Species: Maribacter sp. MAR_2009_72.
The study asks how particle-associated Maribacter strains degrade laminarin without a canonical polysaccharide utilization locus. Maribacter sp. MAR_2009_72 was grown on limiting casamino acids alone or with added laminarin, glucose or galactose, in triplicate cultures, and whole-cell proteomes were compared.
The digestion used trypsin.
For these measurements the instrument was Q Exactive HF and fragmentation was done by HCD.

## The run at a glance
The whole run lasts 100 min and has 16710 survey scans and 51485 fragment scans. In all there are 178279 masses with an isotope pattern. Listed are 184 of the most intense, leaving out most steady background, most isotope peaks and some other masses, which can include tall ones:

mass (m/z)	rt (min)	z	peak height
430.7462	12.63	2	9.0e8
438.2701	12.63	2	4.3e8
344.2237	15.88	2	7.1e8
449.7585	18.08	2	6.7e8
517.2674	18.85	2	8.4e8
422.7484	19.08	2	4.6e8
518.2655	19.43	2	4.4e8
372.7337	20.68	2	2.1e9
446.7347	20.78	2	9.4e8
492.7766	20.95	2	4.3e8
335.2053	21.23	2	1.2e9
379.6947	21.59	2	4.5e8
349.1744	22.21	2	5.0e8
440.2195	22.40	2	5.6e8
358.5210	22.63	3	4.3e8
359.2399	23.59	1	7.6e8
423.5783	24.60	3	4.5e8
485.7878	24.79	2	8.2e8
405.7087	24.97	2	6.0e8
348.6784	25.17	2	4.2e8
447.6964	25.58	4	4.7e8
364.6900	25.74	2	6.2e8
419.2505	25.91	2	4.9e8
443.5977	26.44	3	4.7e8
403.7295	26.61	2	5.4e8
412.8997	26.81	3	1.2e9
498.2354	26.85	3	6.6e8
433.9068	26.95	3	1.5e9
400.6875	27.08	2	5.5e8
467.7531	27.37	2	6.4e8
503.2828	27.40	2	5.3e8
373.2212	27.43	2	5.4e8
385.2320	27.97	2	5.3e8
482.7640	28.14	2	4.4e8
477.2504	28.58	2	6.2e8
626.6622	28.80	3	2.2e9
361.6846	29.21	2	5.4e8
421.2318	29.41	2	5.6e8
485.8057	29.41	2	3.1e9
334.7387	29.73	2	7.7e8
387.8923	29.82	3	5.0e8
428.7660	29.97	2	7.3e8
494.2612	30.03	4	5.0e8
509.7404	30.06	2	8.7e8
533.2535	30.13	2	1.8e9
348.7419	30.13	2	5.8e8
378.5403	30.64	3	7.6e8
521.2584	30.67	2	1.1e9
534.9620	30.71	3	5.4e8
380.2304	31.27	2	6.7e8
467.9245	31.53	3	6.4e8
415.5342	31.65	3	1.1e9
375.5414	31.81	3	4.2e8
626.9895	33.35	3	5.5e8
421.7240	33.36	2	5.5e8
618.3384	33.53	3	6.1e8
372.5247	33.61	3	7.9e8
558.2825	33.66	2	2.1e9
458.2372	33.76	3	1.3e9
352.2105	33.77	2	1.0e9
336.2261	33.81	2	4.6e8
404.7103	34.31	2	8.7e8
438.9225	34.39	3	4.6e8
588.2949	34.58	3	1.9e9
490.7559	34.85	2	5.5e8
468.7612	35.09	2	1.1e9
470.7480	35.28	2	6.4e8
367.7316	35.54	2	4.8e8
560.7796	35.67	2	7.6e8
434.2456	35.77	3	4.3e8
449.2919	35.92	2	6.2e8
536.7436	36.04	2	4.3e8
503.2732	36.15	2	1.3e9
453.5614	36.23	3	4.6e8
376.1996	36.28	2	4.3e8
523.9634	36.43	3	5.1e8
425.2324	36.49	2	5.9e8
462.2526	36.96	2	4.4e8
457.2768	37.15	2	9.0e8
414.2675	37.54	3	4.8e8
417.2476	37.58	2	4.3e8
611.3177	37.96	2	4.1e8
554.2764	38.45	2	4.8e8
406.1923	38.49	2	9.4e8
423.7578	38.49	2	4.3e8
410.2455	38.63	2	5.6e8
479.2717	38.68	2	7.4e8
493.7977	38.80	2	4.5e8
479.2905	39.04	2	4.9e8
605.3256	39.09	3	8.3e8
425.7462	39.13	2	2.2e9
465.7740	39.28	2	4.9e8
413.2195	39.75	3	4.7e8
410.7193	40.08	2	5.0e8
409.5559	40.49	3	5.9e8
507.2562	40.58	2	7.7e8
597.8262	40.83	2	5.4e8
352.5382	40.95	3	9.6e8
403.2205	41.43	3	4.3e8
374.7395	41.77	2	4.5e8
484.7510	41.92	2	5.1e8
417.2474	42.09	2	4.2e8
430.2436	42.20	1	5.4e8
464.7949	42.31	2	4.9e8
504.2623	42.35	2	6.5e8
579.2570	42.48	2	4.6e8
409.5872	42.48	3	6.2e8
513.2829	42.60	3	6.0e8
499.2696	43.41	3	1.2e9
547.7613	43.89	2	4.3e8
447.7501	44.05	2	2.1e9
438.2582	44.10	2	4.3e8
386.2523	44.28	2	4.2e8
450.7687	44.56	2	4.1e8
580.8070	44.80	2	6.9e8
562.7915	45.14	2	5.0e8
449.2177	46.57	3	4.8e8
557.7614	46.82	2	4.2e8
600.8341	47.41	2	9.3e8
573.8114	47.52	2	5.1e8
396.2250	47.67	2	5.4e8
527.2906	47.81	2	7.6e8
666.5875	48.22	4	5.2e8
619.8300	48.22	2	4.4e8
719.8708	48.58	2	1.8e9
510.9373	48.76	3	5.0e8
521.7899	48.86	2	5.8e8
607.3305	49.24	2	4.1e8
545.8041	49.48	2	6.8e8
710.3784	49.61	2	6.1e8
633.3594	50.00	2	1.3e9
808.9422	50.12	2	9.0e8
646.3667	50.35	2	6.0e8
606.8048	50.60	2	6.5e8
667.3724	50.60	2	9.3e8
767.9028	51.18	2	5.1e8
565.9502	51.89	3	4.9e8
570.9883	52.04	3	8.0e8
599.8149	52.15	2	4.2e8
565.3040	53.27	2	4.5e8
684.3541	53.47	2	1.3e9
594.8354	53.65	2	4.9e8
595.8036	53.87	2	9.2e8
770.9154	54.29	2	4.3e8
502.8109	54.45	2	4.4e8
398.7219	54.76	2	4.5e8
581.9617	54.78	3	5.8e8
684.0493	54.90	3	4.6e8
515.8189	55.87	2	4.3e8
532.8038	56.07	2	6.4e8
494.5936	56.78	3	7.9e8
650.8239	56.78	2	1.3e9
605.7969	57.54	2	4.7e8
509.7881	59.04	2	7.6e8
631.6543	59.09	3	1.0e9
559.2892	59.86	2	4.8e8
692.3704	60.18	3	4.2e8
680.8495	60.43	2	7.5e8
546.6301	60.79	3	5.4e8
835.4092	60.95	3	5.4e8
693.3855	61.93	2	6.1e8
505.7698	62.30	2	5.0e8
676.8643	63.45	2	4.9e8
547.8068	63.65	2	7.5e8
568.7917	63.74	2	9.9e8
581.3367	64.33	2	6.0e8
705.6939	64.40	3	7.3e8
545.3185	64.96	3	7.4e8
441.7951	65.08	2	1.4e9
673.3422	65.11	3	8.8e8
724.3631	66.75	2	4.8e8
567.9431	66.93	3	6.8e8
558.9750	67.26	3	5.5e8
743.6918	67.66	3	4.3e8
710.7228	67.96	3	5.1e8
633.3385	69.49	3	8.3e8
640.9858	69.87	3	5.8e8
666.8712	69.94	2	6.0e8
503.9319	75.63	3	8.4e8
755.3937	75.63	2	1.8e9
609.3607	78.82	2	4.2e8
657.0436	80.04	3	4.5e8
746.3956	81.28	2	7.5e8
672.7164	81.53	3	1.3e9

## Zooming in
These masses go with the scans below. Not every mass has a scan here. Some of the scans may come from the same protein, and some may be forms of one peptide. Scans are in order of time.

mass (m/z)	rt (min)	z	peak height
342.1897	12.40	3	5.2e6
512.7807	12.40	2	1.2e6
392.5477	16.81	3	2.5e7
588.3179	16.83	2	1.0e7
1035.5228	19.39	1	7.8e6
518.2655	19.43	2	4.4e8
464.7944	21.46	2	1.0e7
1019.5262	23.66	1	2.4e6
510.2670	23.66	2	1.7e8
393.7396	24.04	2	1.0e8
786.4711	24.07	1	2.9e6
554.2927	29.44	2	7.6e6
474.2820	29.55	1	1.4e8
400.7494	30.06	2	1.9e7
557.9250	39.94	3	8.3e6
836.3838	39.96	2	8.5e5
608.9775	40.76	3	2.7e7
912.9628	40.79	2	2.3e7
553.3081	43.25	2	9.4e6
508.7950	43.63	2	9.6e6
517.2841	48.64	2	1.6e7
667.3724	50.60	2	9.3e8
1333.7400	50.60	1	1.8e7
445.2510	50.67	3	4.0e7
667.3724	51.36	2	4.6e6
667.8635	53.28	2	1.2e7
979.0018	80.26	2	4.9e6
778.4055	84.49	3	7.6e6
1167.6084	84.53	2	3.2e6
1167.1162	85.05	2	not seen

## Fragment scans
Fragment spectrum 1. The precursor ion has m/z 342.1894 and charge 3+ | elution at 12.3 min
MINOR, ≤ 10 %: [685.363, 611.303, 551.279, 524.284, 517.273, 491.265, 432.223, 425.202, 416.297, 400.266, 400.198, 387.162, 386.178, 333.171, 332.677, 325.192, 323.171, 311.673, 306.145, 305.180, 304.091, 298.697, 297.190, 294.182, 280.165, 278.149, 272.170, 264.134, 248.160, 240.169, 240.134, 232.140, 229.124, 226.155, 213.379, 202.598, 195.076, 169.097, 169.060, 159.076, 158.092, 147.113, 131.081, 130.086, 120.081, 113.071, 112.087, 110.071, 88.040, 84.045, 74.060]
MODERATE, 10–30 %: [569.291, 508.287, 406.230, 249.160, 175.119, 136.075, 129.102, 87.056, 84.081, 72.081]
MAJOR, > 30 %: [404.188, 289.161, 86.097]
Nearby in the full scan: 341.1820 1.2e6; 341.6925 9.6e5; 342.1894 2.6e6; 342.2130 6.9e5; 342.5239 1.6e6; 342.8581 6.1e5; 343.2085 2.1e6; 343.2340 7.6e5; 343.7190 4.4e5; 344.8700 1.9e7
Putative peptide: NPKPAIDGGR [0.99]
Fragment matches: 84.081 [immonium K-NH3]; 86.097 [immonium L/I]; 87.056 [a1]; 88.040 [immonium D]; 112.087 [immonium R-NH3]; 158.092 [y1-NH3]; 169.097 [internal PA]; 175.119 [y1]; 195.076 [b2-NH3]; 202.598 [y4^2+]; 226.155 [internal PK]; 229.124 [y7^3+]; 232.140 [y2]; 289.161 [y3]; 297.190 [internal KPA]; 323.171 [b3-NH3]; 386.178 [y4-H2O]; 387.162 [y4-NH3]; 404.188 [y4]; 491.265 [b5-NH3]; 508.287 [b5]; 517.273 [y5]; 685.363 [y7]

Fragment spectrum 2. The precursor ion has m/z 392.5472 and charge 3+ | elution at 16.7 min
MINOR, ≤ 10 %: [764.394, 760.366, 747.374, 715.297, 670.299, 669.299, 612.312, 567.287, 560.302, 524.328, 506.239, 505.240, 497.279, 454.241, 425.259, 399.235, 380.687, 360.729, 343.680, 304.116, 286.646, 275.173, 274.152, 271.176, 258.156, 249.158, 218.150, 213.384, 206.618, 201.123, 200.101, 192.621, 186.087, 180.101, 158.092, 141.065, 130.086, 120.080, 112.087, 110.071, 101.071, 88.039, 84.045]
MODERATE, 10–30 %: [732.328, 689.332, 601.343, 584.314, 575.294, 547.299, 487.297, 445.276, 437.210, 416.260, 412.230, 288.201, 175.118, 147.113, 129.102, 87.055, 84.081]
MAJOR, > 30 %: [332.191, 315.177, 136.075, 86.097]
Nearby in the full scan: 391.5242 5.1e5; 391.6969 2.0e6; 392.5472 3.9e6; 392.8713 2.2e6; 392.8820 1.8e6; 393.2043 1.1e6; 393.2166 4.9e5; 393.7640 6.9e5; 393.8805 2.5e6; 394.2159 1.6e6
Putative peptide: RTGPYNAQIR [0.99]
Protein: Large ribosomal subunit protein bL9 (rplI, A0A1H4T8N0, Maribacter dokdonensis)
Fragment matches: 84.045 [immonium Q-NH3]; 86.097 [immonium L/I]; 87.055 [immonium N]; 101.071 [immonium Q]; 112.087 [immonium R-NH3]; 136.075 [immonium Y]; 158.092 [b3^2+]; 175.118 [y1]; 186.087 [internal NA]; 200.101 [internal AQ]; 206.618 [b4^2+]; 258.156 [b2]; 271.176 [y2-NH3]; 288.201 [y2]; 315.177 [b3]; 380.687 [b7^2+]; 399.235 [y3-NH3]; 412.230 [b4]; 416.260 [y3]; 487.297 [y4]; 547.299 [a5]; 575.294 [b5]; 584.314 [y5-NH3]; 601.343 [y5]; 689.332 [b6]; 747.374 [y6-NH3]; 760.366 [b7]; 764.394 [y6]

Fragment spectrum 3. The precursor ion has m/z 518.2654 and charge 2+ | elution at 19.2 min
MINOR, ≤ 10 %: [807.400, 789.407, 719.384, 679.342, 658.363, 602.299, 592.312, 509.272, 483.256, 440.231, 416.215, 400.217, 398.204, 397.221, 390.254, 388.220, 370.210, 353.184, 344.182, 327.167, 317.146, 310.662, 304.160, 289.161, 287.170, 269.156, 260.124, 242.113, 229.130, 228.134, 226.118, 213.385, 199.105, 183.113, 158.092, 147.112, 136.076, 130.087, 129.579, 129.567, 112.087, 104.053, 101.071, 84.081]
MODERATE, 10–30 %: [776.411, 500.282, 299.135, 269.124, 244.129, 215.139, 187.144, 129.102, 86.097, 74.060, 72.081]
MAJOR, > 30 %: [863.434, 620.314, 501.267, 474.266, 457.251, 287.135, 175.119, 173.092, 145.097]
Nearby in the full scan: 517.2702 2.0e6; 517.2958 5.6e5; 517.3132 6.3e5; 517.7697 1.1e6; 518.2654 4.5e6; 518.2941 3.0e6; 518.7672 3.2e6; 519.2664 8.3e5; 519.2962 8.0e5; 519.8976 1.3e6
Putative peptide: TASGVYPAGGR [0.99]
Fragment matches: 72.081 [immonium V]; 74.060 [a1]; 112.087 [immonium R-NH3]; 136.076 [immonium Y]; 145.097 [a2]; 158.092 [y1-NH3]; 173.092 [b2]; 175.119 [y1]; 226.118 [internal PAG]; 229.130 [y5^2+]; 242.113 [b3-H2O]; 244.129 [internal SGV]; 260.124 [b3]; 289.161 [y3]; 299.135 [b4-H2O]; 310.662 [y6^2+]; 317.146 [b4]; 388.220 [a5]; 398.204 [b5-H2O]; 416.215 [b5]; 457.251 [y5]; 620.314 [y6]; 719.384 [y7]; 776.411 [y8]; 863.434 [y9]

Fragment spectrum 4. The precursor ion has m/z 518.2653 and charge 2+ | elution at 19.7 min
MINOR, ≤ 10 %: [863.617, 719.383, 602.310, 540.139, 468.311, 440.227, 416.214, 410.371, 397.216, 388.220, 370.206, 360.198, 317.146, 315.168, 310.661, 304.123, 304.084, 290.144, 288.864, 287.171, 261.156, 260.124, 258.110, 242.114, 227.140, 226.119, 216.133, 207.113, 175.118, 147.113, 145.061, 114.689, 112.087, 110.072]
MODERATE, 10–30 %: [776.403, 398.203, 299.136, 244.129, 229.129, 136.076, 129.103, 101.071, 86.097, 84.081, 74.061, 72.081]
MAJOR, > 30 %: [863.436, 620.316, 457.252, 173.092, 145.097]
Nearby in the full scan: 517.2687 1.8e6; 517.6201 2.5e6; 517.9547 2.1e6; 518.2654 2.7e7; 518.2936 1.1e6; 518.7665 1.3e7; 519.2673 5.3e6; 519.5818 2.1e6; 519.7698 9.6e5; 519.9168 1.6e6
The same precursor as scan 3. Recurring here: scan 3's y1, y5, y5^2+, y6, y6^2+, y7, y8 and y9.
Putative peptide: TASGVYPAGGR [0.99]
Fragment matches: 72.081 [immonium V]; 74.061 [a1]; 112.087 [immonium R-NH3]; 136.076 [immonium Y]; 145.061 [internal SG]; 145.097 [a2]; 173.092 [b2]; 175.118 [y1]; 226.119 [internal PAG]; 229.129 [y5^2+]; 242.114 [b3-H2O]; 244.129 [internal SGV]; 260.124 [b3]; 299.136 [b4-H2O]; 310.661 [y6^2+]; 315.168 [internal ASGV]; 317.146 [b4]; 360.198 [y4]; 388.220 [a5]; 398.203 [b5-H2O]; 416.214 [b5]; 440.227 [y5-NH3]; 457.252 [y5]; 620.316 [y6]; 719.383 [y7]; 776.403 [y8]; 863.436 [y9]

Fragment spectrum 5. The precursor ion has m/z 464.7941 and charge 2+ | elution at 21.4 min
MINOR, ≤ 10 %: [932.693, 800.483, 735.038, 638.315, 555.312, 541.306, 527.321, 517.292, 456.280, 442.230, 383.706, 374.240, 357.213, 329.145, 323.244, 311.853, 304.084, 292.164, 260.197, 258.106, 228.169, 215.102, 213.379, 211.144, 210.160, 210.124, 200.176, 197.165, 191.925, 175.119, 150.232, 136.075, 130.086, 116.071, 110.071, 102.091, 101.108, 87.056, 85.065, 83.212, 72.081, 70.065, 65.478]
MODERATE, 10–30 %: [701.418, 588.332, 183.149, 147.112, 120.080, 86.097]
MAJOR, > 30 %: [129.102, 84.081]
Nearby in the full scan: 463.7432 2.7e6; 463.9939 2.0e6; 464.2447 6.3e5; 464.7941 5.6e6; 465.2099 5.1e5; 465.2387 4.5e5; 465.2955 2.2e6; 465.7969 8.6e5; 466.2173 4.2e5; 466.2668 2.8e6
Putative peptide: KVLAE[+14.0157]NLK [0.90]
Protein: Large ribosomal subunit protein bL9 (rplI, A0A1H4T8N0, Maribacter dokdonensis)
Fragment matches: 72.081 [immonium V]; 84.081 [immonium K-NH3]; 86.097 [immonium L/I]; 87.056 [immonium N]; 101.108 [a1]; 129.102 [y1-H2O]; 130.086 [y1-NH3]; 147.112 [y1]; 200.176 [a2]; 210.160 [b2-H2O]; 211.144 [b2-NH3]; 228.169 [b2]; 260.197 [y2]; 323.244 [b3-H2O]; 329.145 [internal AE[+14.0157]N]; 357.213 [y3-NH3]; 374.240 [y3]; 442.230 [internal LAE[+14.0157]N]; 456.280 [precursor-NH3^2+]; 517.292 [y4]; 588.332 [y5]; 701.418 [y6]; 800.483 [y7]

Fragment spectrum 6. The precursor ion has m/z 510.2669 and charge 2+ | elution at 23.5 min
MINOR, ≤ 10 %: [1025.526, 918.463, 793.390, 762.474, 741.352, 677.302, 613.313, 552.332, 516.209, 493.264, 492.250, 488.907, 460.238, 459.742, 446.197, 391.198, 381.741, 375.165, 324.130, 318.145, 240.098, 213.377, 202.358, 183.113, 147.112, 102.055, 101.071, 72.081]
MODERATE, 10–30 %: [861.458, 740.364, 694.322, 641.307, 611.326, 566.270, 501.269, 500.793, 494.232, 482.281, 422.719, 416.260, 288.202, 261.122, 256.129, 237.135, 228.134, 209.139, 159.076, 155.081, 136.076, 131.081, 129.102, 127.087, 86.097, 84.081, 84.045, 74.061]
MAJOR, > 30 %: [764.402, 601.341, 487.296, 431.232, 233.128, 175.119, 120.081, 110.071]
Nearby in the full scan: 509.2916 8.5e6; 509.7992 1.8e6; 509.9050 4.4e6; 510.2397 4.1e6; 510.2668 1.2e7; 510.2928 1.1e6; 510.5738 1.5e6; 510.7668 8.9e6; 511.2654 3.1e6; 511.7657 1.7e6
Against scan 2, this peptide measures about 156.10 Da lighter. The peaks in common include that scan's y1, y2, y3, y4, y5 and y6. Moved by the same mass: that scan's b3 to 159.076 (b2 here), b4 to 256.129 (b3 here).
Putative peptide: TGPYNAQIR [0.99]
Protein: Large ribosomal subunit protein bL9 (rplI, A0A1H4T8N0, Maribacter dokdonensis)
Fragment matches: 74.061 [a1]; 84.045 [immonium Q-NH3]; 86.097 [immonium L/I]; 101.071 [immonium Q]; 127.087 [internal GP-CO]; 131.081 [a2]; 136.076 [immonium Y]; 155.081 [internal GP]; 159.076 [b2]; 175.119 [y1]; 228.134 [a3]; 233.128 [internal PY-CO]; 256.129 [b3]; 261.122 [internal PY]; 288.202 [y2]; 318.145 [internal GPY]; 375.165 [internal PYN]; 416.260 [y3]; 422.719 [y7-NH3^2+]; 431.232 [y7^2+]; 459.742 [y8^2+]; 487.296 [y4]; 516.209 [b5-NH3]; 601.341 [y5]; 764.402 [y6]; 861.458 [y7]

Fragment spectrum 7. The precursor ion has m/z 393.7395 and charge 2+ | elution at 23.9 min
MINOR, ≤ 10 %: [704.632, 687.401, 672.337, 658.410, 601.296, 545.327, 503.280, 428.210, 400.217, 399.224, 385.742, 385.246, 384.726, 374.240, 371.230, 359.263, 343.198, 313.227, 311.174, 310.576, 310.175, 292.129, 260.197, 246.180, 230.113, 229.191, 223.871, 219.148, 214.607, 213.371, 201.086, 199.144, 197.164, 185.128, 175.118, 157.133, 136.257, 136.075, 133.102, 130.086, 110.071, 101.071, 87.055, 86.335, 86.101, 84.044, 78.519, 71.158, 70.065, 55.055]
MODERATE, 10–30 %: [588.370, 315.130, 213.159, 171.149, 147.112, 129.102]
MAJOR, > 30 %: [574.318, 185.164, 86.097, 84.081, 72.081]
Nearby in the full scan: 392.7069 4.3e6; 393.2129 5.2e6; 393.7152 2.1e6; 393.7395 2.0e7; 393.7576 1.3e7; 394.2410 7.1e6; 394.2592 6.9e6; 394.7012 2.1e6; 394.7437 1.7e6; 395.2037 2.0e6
Relative to scan 5, the neutral mass is about 142.11 Da lighter. Recurring here: scan 5's y1, y2 and y3.
Putative peptide: VLAENLK [0.99]
Protein: Large ribosomal subunit protein bL9 (rplI, A0A1H4T8N0, Maribacter dokdonensis)
Fragment matches: 72.081 [immonium V]; 84.044 [immonium E-H2O]; 84.081 [immonium K-NH3]; 86.097 [immonium L/I]; 87.055 [immonium N]; 129.102 [y1-H2O]; 130.086 [y1-NH3]; 147.112 [y1]; 157.133 [internal LA-CO]; 185.128 [internal LA]; 185.164 [a2]; 201.086 [internal AE]; 213.159 [b2]; 260.197 [y2]; 315.130 [internal AEN]; 374.240 [y3]; 428.210 [internal LAEN]; 503.280 [y4]; 574.318 [y5]; 687.401 [y6]

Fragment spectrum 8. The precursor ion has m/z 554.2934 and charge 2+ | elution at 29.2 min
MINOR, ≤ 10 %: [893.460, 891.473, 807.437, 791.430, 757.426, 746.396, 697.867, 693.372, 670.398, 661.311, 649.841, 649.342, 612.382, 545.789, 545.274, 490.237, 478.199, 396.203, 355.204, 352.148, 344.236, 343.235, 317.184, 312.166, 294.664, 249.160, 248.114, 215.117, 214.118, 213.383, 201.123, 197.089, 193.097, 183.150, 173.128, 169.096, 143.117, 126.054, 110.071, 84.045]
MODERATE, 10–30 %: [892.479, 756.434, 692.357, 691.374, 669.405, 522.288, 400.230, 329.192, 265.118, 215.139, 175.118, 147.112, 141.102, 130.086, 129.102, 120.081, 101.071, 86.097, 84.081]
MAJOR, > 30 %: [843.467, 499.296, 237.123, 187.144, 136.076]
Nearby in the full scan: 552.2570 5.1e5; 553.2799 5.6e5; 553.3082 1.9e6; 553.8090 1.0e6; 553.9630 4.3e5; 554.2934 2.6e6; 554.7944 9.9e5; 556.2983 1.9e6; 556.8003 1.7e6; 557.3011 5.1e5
Putative peptide: TYSSGIVAPGR [0.99]
Fragment matches: 86.097 [immonium L/I]; 136.076 [immonium Y]; 141.102 [internal AP-CO]; 169.096 [internal AP]; 175.118 [y1]; 237.123 [a2]; 265.118 [b2]; 312.166 [y3-NH3]; 329.192 [y3]; 352.148 [b3]; 400.230 [y4]; 478.199 [b5-H2O]; 499.296 [y5]; 612.382 [y6]; 669.405 [y7]; 756.434 [y8]; 843.467 [y9]

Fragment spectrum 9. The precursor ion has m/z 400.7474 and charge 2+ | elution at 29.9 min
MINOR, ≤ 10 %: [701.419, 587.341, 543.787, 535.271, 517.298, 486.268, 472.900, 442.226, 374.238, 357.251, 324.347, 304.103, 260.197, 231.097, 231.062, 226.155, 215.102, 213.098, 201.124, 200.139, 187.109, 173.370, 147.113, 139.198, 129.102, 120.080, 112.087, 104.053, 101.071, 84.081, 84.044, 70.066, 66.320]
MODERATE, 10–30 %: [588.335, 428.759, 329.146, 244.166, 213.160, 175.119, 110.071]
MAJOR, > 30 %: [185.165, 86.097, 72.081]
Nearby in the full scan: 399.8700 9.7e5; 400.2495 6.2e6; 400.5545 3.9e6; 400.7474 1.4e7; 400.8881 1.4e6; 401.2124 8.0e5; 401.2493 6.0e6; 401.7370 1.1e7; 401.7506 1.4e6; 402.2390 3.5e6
Relative to scan 7, this peptide measures about 14.02 Da heavier. Shared peaks include scan 7's b2, y1, y2 and y3. Shifted by that mass: scan 7's y4 to 517.298, y5 to 588.335, y6 to 701.419.
Putative peptide: VLAE[+14.0157]NLK [0.75]
Protein: Large ribosomal subunit protein bL9 (rplI, A0A1H4T8N0, Maribacter dokdonensis), if the peptide is right
Fragment matches: 72.081 [immonium V]; 84.081 [immonium K-NH3]; 86.097 [immonium L/I]; 129.102 [y1-H2O]; 147.113 [y1]; 185.165 [a2]; 187.109 [internal AE[+14.0157]-CO]; 213.160 [b2]; 215.102 [internal AE[+14.0157]]; 260.197 [y2]; 329.146 [internal AE[+14.0157]N]; 374.238 [y3]; 517.298 [y4]; 588.335 [y5]; 701.419 [y6]

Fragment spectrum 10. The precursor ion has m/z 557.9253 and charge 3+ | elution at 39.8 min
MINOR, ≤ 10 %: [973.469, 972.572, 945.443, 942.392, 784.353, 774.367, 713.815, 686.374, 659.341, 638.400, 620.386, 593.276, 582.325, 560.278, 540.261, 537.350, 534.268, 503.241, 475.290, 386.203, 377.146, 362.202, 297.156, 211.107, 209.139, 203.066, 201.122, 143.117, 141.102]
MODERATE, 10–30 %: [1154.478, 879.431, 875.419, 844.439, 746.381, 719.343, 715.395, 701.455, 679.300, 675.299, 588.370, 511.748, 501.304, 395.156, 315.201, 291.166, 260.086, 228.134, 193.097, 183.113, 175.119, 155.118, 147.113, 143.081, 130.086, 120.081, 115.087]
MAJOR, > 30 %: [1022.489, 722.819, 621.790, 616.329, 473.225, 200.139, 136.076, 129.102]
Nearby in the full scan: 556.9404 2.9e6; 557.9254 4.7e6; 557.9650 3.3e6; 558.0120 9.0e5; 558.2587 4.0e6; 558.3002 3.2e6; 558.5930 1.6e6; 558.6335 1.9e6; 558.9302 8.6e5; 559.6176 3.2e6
Putative peptide: NLSDGYFESRPDGSK [0.99]
Fragment matches: 120.081 [immonium F]; 129.102 [y1-H2O]; 130.086 [y1-NH3]; 136.076 [immonium Y]; 147.113 [y1]; 183.113 [internal LS-H2O]; 200.139 [a2]; 201.122 [internal LS]; 203.066 [internal SD]; 211.107 [b2-NH3]; 228.134 [b2]; 260.086 [internal SDG]; 291.166 [y3]; 297.156 [b3-H2O]; 503.241 [y5]; 511.748 [y9^2+]; 593.276 [y10^2+]; 621.790 [y11^2+]; 659.341 [y6]; 679.300 [y12^2+]; 713.815 [y13-H2O^2+]; 722.819 [y13^2+]; 746.381 [y7]; 875.419 [y8]; 1022.489 [y9]

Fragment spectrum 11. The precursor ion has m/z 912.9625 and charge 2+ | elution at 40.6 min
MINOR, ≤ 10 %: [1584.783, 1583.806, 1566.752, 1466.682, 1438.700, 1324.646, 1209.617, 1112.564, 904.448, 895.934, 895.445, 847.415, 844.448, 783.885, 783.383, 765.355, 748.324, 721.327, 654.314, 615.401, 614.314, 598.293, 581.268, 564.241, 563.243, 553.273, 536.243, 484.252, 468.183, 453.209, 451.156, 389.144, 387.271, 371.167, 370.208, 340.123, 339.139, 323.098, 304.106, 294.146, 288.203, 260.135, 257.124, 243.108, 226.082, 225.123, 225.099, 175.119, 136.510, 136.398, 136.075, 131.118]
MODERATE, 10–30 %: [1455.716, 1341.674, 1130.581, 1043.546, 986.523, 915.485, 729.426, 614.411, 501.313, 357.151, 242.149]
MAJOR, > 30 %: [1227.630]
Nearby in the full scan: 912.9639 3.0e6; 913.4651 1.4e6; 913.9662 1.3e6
Putative peptide: LQQNNPSGAADDINVIR [0.99]
Fragment matches: 175.119 [y1]; 225.123 [b2-NH3]; 242.149 [b2]; 243.108 [internal QN]; 257.124 [internal QQ]; 288.203 [y2]; 357.151 [internal QNN]; 370.208 [b3]; 371.167 [internal QQN]; 387.271 [y3]; 484.252 [b4]; 501.313 [y4]; 581.268 [b5-NH3]; 598.293 [b5]; 614.314 [y12^2+]; 729.426 [y6]; 765.355 [b7-NH3]; 783.383 [y15-H2O^2+]; 783.885 [y15-H2O^2+ iso1]; 844.448 [y7]; 847.415 [y16-H2O^2+]; 904.448 [precursor-NH3^2+]; 915.485 [y8]; 986.523 [y9]; 1043.546 [y10]; 1112.564 [y11-H2O]; 1130.581 [y11]; 1209.617 [y12-H2O]; 1227.630 [y12]; 1324.646 [y13-NH3]; 1341.674 [y13]; 1438.700 [y14-NH3]; 1455.716 [y14]; 1566.752 [y15-NH3]

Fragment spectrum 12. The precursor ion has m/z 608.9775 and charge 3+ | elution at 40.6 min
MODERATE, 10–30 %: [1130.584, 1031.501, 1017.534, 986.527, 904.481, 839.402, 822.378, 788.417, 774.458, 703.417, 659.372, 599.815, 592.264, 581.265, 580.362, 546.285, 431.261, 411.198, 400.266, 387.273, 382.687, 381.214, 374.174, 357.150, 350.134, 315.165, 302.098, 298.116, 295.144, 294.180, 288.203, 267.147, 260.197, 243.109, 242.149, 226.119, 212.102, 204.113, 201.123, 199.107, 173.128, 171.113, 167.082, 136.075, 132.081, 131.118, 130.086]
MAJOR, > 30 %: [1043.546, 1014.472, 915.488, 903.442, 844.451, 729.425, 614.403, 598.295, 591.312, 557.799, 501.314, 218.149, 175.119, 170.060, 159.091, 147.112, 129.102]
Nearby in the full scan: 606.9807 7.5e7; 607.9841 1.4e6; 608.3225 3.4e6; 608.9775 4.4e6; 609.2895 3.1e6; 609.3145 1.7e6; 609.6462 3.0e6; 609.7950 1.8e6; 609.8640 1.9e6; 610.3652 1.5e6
Same neutral mass as scan 11, at another charge and at about the same time. Shared peaks include that scan's y3, y4, y6, y7, y8, y9, y10 and y11.
Putative peptide: LQQNNPSGAADDINVIR [0.99]
Fragment matches: 175.119 [y1]; 242.149 [b2]; 288.203 [y2]; 302.098 [internal ADD]; 357.150 [internal QNN]; 387.273 [y3]; 501.314 [y4]; 581.265 [b5-NH3]; 598.295 [b5]; 614.403 [y5]; 729.425 [y6]; 822.378 [b8-NH3]; 839.402 [b8]; 844.451 [y7]; 915.488 [y8]; 986.527 [y9]; 1043.546 [y10]; 1130.584 [y11]
Likely interfering peptide: WQDELDGGVAK [z=2] - 147.112 [y1]; 218.149 [y2]; 431.261 [y5]; 546.285 [y6]; 659.372 [y7]; 788.417 [y8]; 903.442 [y9]; 1031.501 [y10]

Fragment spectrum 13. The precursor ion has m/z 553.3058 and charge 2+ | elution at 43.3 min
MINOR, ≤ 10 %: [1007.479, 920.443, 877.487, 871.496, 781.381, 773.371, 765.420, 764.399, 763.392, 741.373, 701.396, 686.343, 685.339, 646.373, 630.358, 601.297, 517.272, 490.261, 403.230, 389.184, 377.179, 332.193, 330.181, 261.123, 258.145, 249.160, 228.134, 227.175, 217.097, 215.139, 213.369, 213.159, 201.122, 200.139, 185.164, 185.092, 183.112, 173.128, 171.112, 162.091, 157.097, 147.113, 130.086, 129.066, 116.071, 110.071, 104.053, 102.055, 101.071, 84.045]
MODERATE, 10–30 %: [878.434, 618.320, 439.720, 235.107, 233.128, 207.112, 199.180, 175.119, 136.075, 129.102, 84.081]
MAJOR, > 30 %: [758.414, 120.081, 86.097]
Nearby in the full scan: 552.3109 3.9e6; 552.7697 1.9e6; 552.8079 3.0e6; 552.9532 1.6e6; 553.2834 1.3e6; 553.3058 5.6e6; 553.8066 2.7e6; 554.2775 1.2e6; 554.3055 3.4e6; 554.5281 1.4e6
Putative peptide: FSIGAINAGQK [0.99]
Fragment matches: 84.045 [immonium Q-NH3]; 84.081 [immonium K-NH3]; 86.097 [immonium L/I]; 101.071 [immonium Q]; 120.081 [immonium F]; 129.066 [internal GA]; 129.102 [y1-H2O]; 130.086 [y1-NH3]; 147.113 [y1]; 171.112 [internal IG]; 173.128 [internal SI-CO]; 183.112 [internal SI-H2O]; 200.139 [internal IN-CO]; 201.122 [internal SI]; 207.112 [a2]; 217.097 [b2-H2O]; 228.134 [internal IN]; 235.107 [b2]; 258.145 [y2-NH3]; 330.181 [b3-H2O]; 332.193 [y3]; 403.230 [y4]; 517.272 [y5]; 630.358 [y6]; 686.343 [b7-NH3]; 701.396 [y7]; 758.414 [y8]; 871.496 [y9]

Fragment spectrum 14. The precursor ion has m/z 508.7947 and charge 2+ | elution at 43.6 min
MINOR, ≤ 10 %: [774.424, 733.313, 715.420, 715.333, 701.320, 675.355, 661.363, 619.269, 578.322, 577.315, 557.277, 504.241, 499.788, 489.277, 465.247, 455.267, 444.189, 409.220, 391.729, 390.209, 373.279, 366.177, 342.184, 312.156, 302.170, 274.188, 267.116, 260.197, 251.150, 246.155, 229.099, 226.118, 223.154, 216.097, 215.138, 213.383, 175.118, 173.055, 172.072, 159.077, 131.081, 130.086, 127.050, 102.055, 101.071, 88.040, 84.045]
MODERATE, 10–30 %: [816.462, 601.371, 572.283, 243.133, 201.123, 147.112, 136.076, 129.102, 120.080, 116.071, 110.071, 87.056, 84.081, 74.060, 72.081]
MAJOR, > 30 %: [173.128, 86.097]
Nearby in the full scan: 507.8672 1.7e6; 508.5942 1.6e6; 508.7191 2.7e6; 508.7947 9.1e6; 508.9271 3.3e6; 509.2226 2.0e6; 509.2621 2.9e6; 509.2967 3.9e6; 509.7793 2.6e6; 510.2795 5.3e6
Putative peptide: SLTNPMILK [0.99]
Fragment matches: 74.060 [immonium T]; 84.081 [immonium K-NH3]; 86.097 [immonium L/I]; 87.056 [immonium N]; 129.102 [y1-H2O]; 130.086 [y1-NH3]; 147.112 [y1]; 173.128 [a2]; 201.123 [b2]; 215.138 [internal LT]; 216.097 [internal TN]; 229.099 [internal PM]; 260.197 [y2]; 302.170 [b3]; 342.184 [internal PMI]; 373.279 [y3]; 444.189 [internal TNPM]; 455.267 [internal PMIL]; 499.788 [precursor-H2O^2+]; 601.371 [y5]; 715.420 [y6]; 816.462 [y7]
Likely interfering peptide: HIDVITINDEEAR [z=3] - 175.118 [y1]; 246.155 [y2]; 251.150 [b2]; 366.177 [b3]; 465.247 [b4]; 504.241 [y4]; 619.269 [y5]; 733.313 [y6]

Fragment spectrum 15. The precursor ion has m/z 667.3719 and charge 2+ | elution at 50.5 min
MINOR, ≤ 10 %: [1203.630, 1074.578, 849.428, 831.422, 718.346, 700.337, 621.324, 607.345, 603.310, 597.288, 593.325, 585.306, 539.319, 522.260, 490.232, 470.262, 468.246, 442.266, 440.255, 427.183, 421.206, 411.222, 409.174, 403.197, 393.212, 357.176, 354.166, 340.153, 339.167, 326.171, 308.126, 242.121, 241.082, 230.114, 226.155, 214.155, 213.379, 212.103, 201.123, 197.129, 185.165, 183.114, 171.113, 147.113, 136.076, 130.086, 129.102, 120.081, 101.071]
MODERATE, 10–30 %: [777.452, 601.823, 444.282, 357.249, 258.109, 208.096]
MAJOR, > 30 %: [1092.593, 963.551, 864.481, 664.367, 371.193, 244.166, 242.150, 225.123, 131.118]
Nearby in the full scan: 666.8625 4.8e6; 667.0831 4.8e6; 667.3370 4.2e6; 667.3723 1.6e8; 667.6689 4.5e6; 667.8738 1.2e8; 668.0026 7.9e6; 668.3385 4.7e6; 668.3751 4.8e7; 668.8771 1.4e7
Putative peptide: LQEVSLGYSLPK [0.99]
Fragment matches: 101.071 [immonium Q]; 129.102 [y1-H2O]; 130.086 [y1-NH3]; 136.076 [immonium Y]; 147.113 [y1]; 171.113 [internal LG]; 183.114 [internal SL-H2O]; 201.123 [internal SL]; 214.155 [a2]; 225.123 [b2-NH3]; 226.155 [y2-H2O]; 230.114 [internal QE-CO]; 242.150 [b2]; 244.166 [y2]; 258.109 [internal QE]; 308.126 [internal GYS]; 339.167 [internal QEV-H2O]; 354.166 [b3-NH3]; 357.176 [internal QEV]; 357.249 [y3]; 371.193 [b3]; 421.206 [internal SLGY]; 442.266 [a4]; 444.282 [y4]; 470.262 [b4]; 601.823 [y11-H2O^2+]; 607.345 [y5]; 664.367 [y6]; 777.452 [y7]; 864.481 [y8]; 963.551 [y9]; 1074.578 [y10-H2O]; 1092.593 [y10]; 1203.630 [y11-NH3]

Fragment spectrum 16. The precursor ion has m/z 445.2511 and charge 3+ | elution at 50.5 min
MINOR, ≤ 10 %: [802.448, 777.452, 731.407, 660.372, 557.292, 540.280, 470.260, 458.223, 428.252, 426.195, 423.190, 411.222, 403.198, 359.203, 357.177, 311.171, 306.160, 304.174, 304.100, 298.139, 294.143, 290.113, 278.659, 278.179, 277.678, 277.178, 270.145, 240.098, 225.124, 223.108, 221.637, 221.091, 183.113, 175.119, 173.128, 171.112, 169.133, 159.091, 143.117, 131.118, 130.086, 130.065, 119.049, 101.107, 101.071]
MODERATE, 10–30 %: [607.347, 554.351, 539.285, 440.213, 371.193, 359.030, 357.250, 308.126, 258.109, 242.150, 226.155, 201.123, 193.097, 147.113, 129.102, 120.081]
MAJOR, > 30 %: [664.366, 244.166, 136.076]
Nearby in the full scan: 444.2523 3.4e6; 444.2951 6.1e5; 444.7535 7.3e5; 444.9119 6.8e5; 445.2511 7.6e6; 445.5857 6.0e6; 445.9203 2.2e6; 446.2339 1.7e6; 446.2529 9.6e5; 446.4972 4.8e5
The same neutral mass as scan 15, at another charge and at about the same time. Shared peaks include scan 15's b3, b4, y1, y2, y3, y5, y6 and y7.
Putative peptide: LQEVSLGYSLPK [0.99]
Fragment matches: 101.071 [immonium Q]; 101.107 [immonium K]; 129.102 [y1-H2O]; 130.086 [y1-NH3]; 136.076 [immonium Y]; 143.117 [internal LG-CO]; 147.113 [y1]; 171.112 [internal LG]; 173.128 [internal SL-CO]; 183.113 [internal SL-H2O]; 193.097 [internal GY-CO]; 201.123 [internal SL]; 221.091 [internal GY]; 225.124 [b2-NH3]; 226.155 [y2-H2O]; 240.098 [internal QE-H2O]; 242.150 [b2]; 244.166 [y2]; 258.109 [internal QE]; 290.113 [internal GYS-H2O]; 304.174 [y5^2+]; 308.126 [internal GYS]; 357.177 [internal QEV]; 357.250 [y3]; 371.193 [b3]; 470.260 [b4]; 539.285 [b5-H2O]; 557.292 [b5]; 607.347 [y5]; 664.366 [y6]; 777.452 [y7]

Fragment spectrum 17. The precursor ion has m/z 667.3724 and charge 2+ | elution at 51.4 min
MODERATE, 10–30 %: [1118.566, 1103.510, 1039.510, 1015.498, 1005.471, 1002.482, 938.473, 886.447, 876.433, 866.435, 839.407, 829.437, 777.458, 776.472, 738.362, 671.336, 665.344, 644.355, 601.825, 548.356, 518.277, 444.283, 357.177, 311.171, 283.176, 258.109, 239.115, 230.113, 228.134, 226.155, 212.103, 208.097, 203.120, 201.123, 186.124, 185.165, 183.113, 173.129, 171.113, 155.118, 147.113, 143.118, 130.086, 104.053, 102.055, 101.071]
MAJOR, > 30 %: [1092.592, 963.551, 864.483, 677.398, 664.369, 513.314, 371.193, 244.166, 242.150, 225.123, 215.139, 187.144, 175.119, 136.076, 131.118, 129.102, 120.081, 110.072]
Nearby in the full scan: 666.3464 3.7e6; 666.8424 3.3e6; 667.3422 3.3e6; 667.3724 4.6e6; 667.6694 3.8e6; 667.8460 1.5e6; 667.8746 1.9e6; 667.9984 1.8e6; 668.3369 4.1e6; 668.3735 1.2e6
Same precursor as scan 15. Recurring here: scan 15's y1, y2, y4, y6, y7, y8, y9 and y10.
Putative peptide: LQEVSLGYSLPK [0.99]
Fragment matches: 101.071 [immonium Q]; 102.055 [immonium E]; 129.102 [y1-H2O]; 130.086 [y1-NH3]; 136.076 [immonium Y]; 147.113 [y1]; 225.123 [b2-NH3]; 226.155 [y2-H2O]; 242.150 [b2]; 244.166 [y2]; 357.177 [internal QEV]; 371.193 [b3]; 444.283 [y4]; 601.825 [y11-H2O^2+]; 664.369 [y6]; 777.458 [y7]; 864.483 [y8]; 963.551 [y9]; 1092.592 [y10]
Likely interfering peptide: IGFEGGQMPLQR [z=2] - 171.113 [b2]; 175.119 [y1]; 513.314 [y4]; 644.355 [y5]; 829.437 [y7]; 1015.498 [y9]

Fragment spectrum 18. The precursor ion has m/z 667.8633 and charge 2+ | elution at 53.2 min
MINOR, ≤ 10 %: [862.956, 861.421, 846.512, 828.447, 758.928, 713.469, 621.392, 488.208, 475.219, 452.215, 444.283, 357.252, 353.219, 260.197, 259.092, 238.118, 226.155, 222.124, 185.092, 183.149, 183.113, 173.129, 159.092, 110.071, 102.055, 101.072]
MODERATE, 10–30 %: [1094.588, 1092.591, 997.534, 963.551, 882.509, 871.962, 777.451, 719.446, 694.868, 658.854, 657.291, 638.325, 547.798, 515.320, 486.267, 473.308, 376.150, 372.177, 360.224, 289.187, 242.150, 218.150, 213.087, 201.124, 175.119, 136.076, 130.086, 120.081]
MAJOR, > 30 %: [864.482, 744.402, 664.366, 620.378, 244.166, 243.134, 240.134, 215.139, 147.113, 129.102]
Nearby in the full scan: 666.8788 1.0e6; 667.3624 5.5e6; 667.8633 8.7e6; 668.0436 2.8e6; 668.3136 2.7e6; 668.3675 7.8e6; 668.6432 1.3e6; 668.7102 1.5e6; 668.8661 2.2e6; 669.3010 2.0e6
Compared with scan 16, this peptide measures about 0.98 Da heavier. Recurring here: that scan's y1, y2, y3, y6 and y7. Shifted by that mass: scan 16's b2 to 243.134, b3 to 372.177.
Putative peptide: LQ[+0.9840]EVSLGYSLPK [0.99]
Fragment matches: 102.055 [immonium E]; 129.102 [y1-H2O]; 130.086 [y1-NH3]; 136.076 [immonium Y]; 147.113 [y1]; 215.139 [a2]; 226.155 [y2-H2O]; 243.134 [b2]; 244.166 [y2]; 357.252 [y3]; 372.177 [b3]; 444.283 [y4]; 658.854 [precursor-H2O^2+]; 664.366 [y6]; 777.451 [y7]; 864.482 [y8]; 963.551 [y9]; 1092.591 [y10]

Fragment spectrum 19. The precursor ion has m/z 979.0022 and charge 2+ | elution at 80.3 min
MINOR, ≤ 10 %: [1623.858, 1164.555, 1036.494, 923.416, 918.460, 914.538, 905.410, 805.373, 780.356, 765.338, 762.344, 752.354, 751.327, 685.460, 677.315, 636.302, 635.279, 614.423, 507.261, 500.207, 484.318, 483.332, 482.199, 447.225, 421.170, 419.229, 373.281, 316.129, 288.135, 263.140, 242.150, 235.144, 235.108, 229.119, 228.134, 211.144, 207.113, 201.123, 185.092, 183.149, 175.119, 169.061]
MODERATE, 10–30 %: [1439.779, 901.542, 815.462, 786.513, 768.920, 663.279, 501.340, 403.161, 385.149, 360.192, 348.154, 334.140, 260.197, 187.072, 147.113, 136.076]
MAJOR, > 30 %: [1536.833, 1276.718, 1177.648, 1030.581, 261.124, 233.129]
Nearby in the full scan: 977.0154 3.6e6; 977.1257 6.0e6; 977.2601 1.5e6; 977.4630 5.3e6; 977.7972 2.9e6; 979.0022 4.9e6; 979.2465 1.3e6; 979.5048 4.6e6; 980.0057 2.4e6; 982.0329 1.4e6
Putative peptide: EGFSPYVFEDTAIQILK [0.99]
Fragment matches: 136.076 [immonium Y]; 147.113 [y1]; 169.061 [b2-H2O]; 185.092 [internal SP]; 187.072 [b2]; 207.113 [internal FS-CO]; 233.129 [internal PY-CO]; 235.108 [internal FS]; 235.144 [internal YV-CO]; 242.150 [internal IQ]; 260.197 [y2]; 261.124 [internal PY]; 263.140 [internal YV]; 316.129 [b3-H2O]; 334.140 [b3]; 348.154 [internal SPY]; 360.192 [internal PYV]; 373.281 [y3]; 403.161 [b4-H2O]; 421.170 [b4]; 447.225 [internal SPYV]; 483.332 [y4-H2O]; 484.318 [y4-NH3]; 501.340 [y4]; 507.261 [internal PYVF]; 614.423 [y5]; 636.302 [internal PYVFE]; 663.279 [b6-H2O]; 685.460 [y6]; 751.327 [internal PYVFED]; 762.344 [b7-H2O]; 768.920 [y13^2+]; 780.356 [b7]; 786.513 [y7]; 901.542 [y8]; 1030.581 [y9]; 1177.648 [y10]; 1276.718 [y11]; 1439.779 [y12]; 1536.833 [y13]; 1623.858 [y14]

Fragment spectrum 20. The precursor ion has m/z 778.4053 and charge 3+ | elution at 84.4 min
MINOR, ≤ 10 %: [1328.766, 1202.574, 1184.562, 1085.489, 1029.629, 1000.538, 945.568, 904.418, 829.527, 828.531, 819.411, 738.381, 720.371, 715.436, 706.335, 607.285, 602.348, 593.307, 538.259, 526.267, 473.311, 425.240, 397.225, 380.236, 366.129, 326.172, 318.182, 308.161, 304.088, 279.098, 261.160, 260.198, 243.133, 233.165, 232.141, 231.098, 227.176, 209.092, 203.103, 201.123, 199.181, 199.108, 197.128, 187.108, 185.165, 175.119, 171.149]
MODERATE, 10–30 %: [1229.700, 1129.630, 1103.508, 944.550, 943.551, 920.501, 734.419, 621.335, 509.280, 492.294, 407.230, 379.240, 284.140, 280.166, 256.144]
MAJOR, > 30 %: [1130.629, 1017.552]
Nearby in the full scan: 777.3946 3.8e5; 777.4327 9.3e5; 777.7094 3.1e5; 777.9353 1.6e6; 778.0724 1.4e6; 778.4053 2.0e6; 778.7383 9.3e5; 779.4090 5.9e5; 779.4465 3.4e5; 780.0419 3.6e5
Putative peptide: LFGYGSISYDVLPWLEIFGR via the M+1 peak [0.99]
Fragment matches: 175.119 [y1]; 201.123 [internal SI]; 232.141 [y2]; 233.165 [a2]; 243.133 [internal LE]; 256.144 [internal PW-CO]; 261.160 [b2]; 279.098 [internal YD]; 284.140 [internal PW]; 318.182 [b3]; 366.129 [internal SYD]; 397.225 [internal LPW]; 425.240 [internal DVLP]; 492.294 [y4]; 509.280 [y8^2+]; 526.267 [internal PWLE]; 607.285 [b6-H2O]; 621.335 [y5]; 720.371 [b7-H2O]; 734.419 [y6]; 738.381 [b7]; 920.501 [y7]; 1017.552 [y8]; 1085.489 [b10-H2O]; 1103.508 [b10]; 1130.629 [y9]; 1184.562 [b11-H2O]; 1202.574 [b11]; 1229.700 [y10]

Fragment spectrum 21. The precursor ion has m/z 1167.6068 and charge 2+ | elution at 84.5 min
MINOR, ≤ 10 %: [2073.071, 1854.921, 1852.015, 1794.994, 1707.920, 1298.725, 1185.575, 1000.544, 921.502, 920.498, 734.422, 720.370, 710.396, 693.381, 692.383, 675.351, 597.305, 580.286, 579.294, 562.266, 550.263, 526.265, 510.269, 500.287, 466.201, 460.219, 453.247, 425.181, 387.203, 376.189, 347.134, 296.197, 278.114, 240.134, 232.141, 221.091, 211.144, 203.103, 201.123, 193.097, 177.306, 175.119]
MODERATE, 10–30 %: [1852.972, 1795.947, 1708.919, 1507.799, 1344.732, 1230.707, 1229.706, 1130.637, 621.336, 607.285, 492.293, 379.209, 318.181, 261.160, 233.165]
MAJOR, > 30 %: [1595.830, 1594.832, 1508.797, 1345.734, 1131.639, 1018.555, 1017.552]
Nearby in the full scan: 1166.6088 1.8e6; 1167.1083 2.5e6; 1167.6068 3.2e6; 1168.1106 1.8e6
Putative peptide: LFGYGSISYDVLPWLEIFGR via the M+2 peak [0.99]
Fragment matches: 175.119 [y1]; 232.141 [y2]; 233.165 [a2]; 261.160 [b2]; 278.114 [internal GYG]; 318.181 [b3]; 379.209 [y3]; 425.181 [internal FGYG]; 492.293 [y4]; 526.265 [internal PWLE]; 607.285 [b6-H2O]; 621.336 [y5]; 720.370 [b7-H2O]; 734.422 [y6]; 920.498 [y7]; 921.502 [y7 iso1]; 1017.552 [y8]; 1018.555 [y8 iso1]; 1130.637 [y9]; 1131.639 [y9 iso1]; 1229.706 [y10]; 1230.707 [y10 iso1]; 1344.732 [y11]; 1345.734 [y11 iso1]; 1507.799 [y12]; 1508.797 [y12 iso1]; 1594.832 [y13]; 1595.830 [y13 iso1]; 1707.920 [y14]; 1708.919 [y14 iso1]

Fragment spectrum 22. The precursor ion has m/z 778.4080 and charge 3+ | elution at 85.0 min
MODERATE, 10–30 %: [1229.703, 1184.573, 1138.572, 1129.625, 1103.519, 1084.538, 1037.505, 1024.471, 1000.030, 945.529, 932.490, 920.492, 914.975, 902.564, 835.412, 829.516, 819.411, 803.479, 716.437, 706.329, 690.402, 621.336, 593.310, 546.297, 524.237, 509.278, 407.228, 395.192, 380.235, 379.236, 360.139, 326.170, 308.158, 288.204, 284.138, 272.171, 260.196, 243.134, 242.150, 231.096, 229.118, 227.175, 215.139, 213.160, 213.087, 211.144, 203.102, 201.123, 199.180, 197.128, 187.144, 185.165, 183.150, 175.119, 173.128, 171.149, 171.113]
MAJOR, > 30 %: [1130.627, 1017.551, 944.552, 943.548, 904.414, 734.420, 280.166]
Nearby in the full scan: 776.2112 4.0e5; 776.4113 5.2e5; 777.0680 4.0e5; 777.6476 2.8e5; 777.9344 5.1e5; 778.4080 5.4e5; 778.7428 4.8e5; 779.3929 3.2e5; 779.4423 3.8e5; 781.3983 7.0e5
Putative peptide: LFGYGSISYDVLPWLEIFGR via the M+1 peak [0.90]
Fragment matches: 175.119 [y1]; 509.278 [y8^2+]; 621.336 [y5]; 734.420 [y6]; 920.492 [y7]; 1017.551 [y8]; 1103.519 [b10]; 1130.627 [y9]; 1184.573 [b11-H2O]; 1229.703 [y10]

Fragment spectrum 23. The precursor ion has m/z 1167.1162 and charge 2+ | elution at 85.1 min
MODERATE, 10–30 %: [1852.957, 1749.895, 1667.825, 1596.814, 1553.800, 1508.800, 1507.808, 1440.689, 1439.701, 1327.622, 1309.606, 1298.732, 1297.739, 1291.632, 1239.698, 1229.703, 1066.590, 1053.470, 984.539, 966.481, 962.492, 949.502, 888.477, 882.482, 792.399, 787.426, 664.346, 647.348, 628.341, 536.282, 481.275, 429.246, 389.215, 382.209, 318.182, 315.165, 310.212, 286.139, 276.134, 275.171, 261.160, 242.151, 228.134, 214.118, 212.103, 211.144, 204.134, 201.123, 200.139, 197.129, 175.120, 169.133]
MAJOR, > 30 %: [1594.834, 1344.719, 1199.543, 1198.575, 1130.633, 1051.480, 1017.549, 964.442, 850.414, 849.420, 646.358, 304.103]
Putative peptide: LFGYGSISYDVLPWLEIFGR via the M+1 peak [0.90]
Fragment matches: 175.120 [y1]; 261.160 [b2]; 310.212 [internal VLP]; 318.182 [b3]; 664.346 [y11-NH3^2+]; 1017.549 [y8]; 1130.633 [y9]; 1229.703 [y10]; 1344.719 [y11]; 1507.808 [y12]; 1508.800 [y12 iso1]; 1594.834 [y13]

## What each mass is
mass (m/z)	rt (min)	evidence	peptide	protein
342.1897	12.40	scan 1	NPKPAIDGGR	-
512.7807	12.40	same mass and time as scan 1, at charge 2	NPKPAIDGGR	-
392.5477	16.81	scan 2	RTGPYNAQIR	rplI
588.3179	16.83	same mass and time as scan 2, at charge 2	RTGPYNAQIR	rplI
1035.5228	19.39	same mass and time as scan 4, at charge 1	TASGVYPAGGR	-
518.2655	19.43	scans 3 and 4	TASGVYPAGGR	-
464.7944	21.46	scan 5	KVLAE[+14.0157]NLK	rplI
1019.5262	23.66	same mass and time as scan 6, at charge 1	TGPYNAQIR	rplI
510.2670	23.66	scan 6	TGPYNAQIR	rplI
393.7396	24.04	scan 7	VLAENLK	rplI
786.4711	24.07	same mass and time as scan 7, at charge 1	VLAENLK	rplI
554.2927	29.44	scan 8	TYSSGIVAPGR	-
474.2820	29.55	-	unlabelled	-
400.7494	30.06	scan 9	VLAE[+14.0157]NLK (uncertain)	rplI, if the peptide is right
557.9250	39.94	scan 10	NLSDGYFESRPDGSK	-
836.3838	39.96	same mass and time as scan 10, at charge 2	NLSDGYFESRPDGSK	-
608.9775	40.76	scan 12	LQQNNPSGAADDINVIR	-
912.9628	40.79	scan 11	LQQNNPSGAADDINVIR	-
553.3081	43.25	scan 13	FSIGAINAGQK	-
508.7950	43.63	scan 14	SLTNPMILK	-
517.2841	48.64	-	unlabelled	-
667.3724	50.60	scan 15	LQEVSLGYSLPK	-
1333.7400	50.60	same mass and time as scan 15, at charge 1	LQEVSLGYSLPK	-
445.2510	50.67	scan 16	LQEVSLGYSLPK	-
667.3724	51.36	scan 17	LQEVSLGYSLPK	-
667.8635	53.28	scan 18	LQ[+0.9840]EVSLGYSLPK	-
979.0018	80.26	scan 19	EGFSPYVFEDTAIQILK	-
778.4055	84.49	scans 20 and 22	LFGYGSISYDVLPWLEIFGR via the M+1 peak	-
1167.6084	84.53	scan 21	LFGYGSISYDVLPWLEIFGR via the M+2 peak	-
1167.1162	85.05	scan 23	LFGYGSISYDVLPWLEIFGR via the M+1 peak	-

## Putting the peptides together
- Scans 2, 5, 6 and 7: 4 peptides of Large ribosomal subunit protein bL9 (rplI, A0A1H4T8N0, Maribacter dokdonensis). These scans cover residues 45-52 and 123-132 of its 150 residues. Scan 9 may belong here too.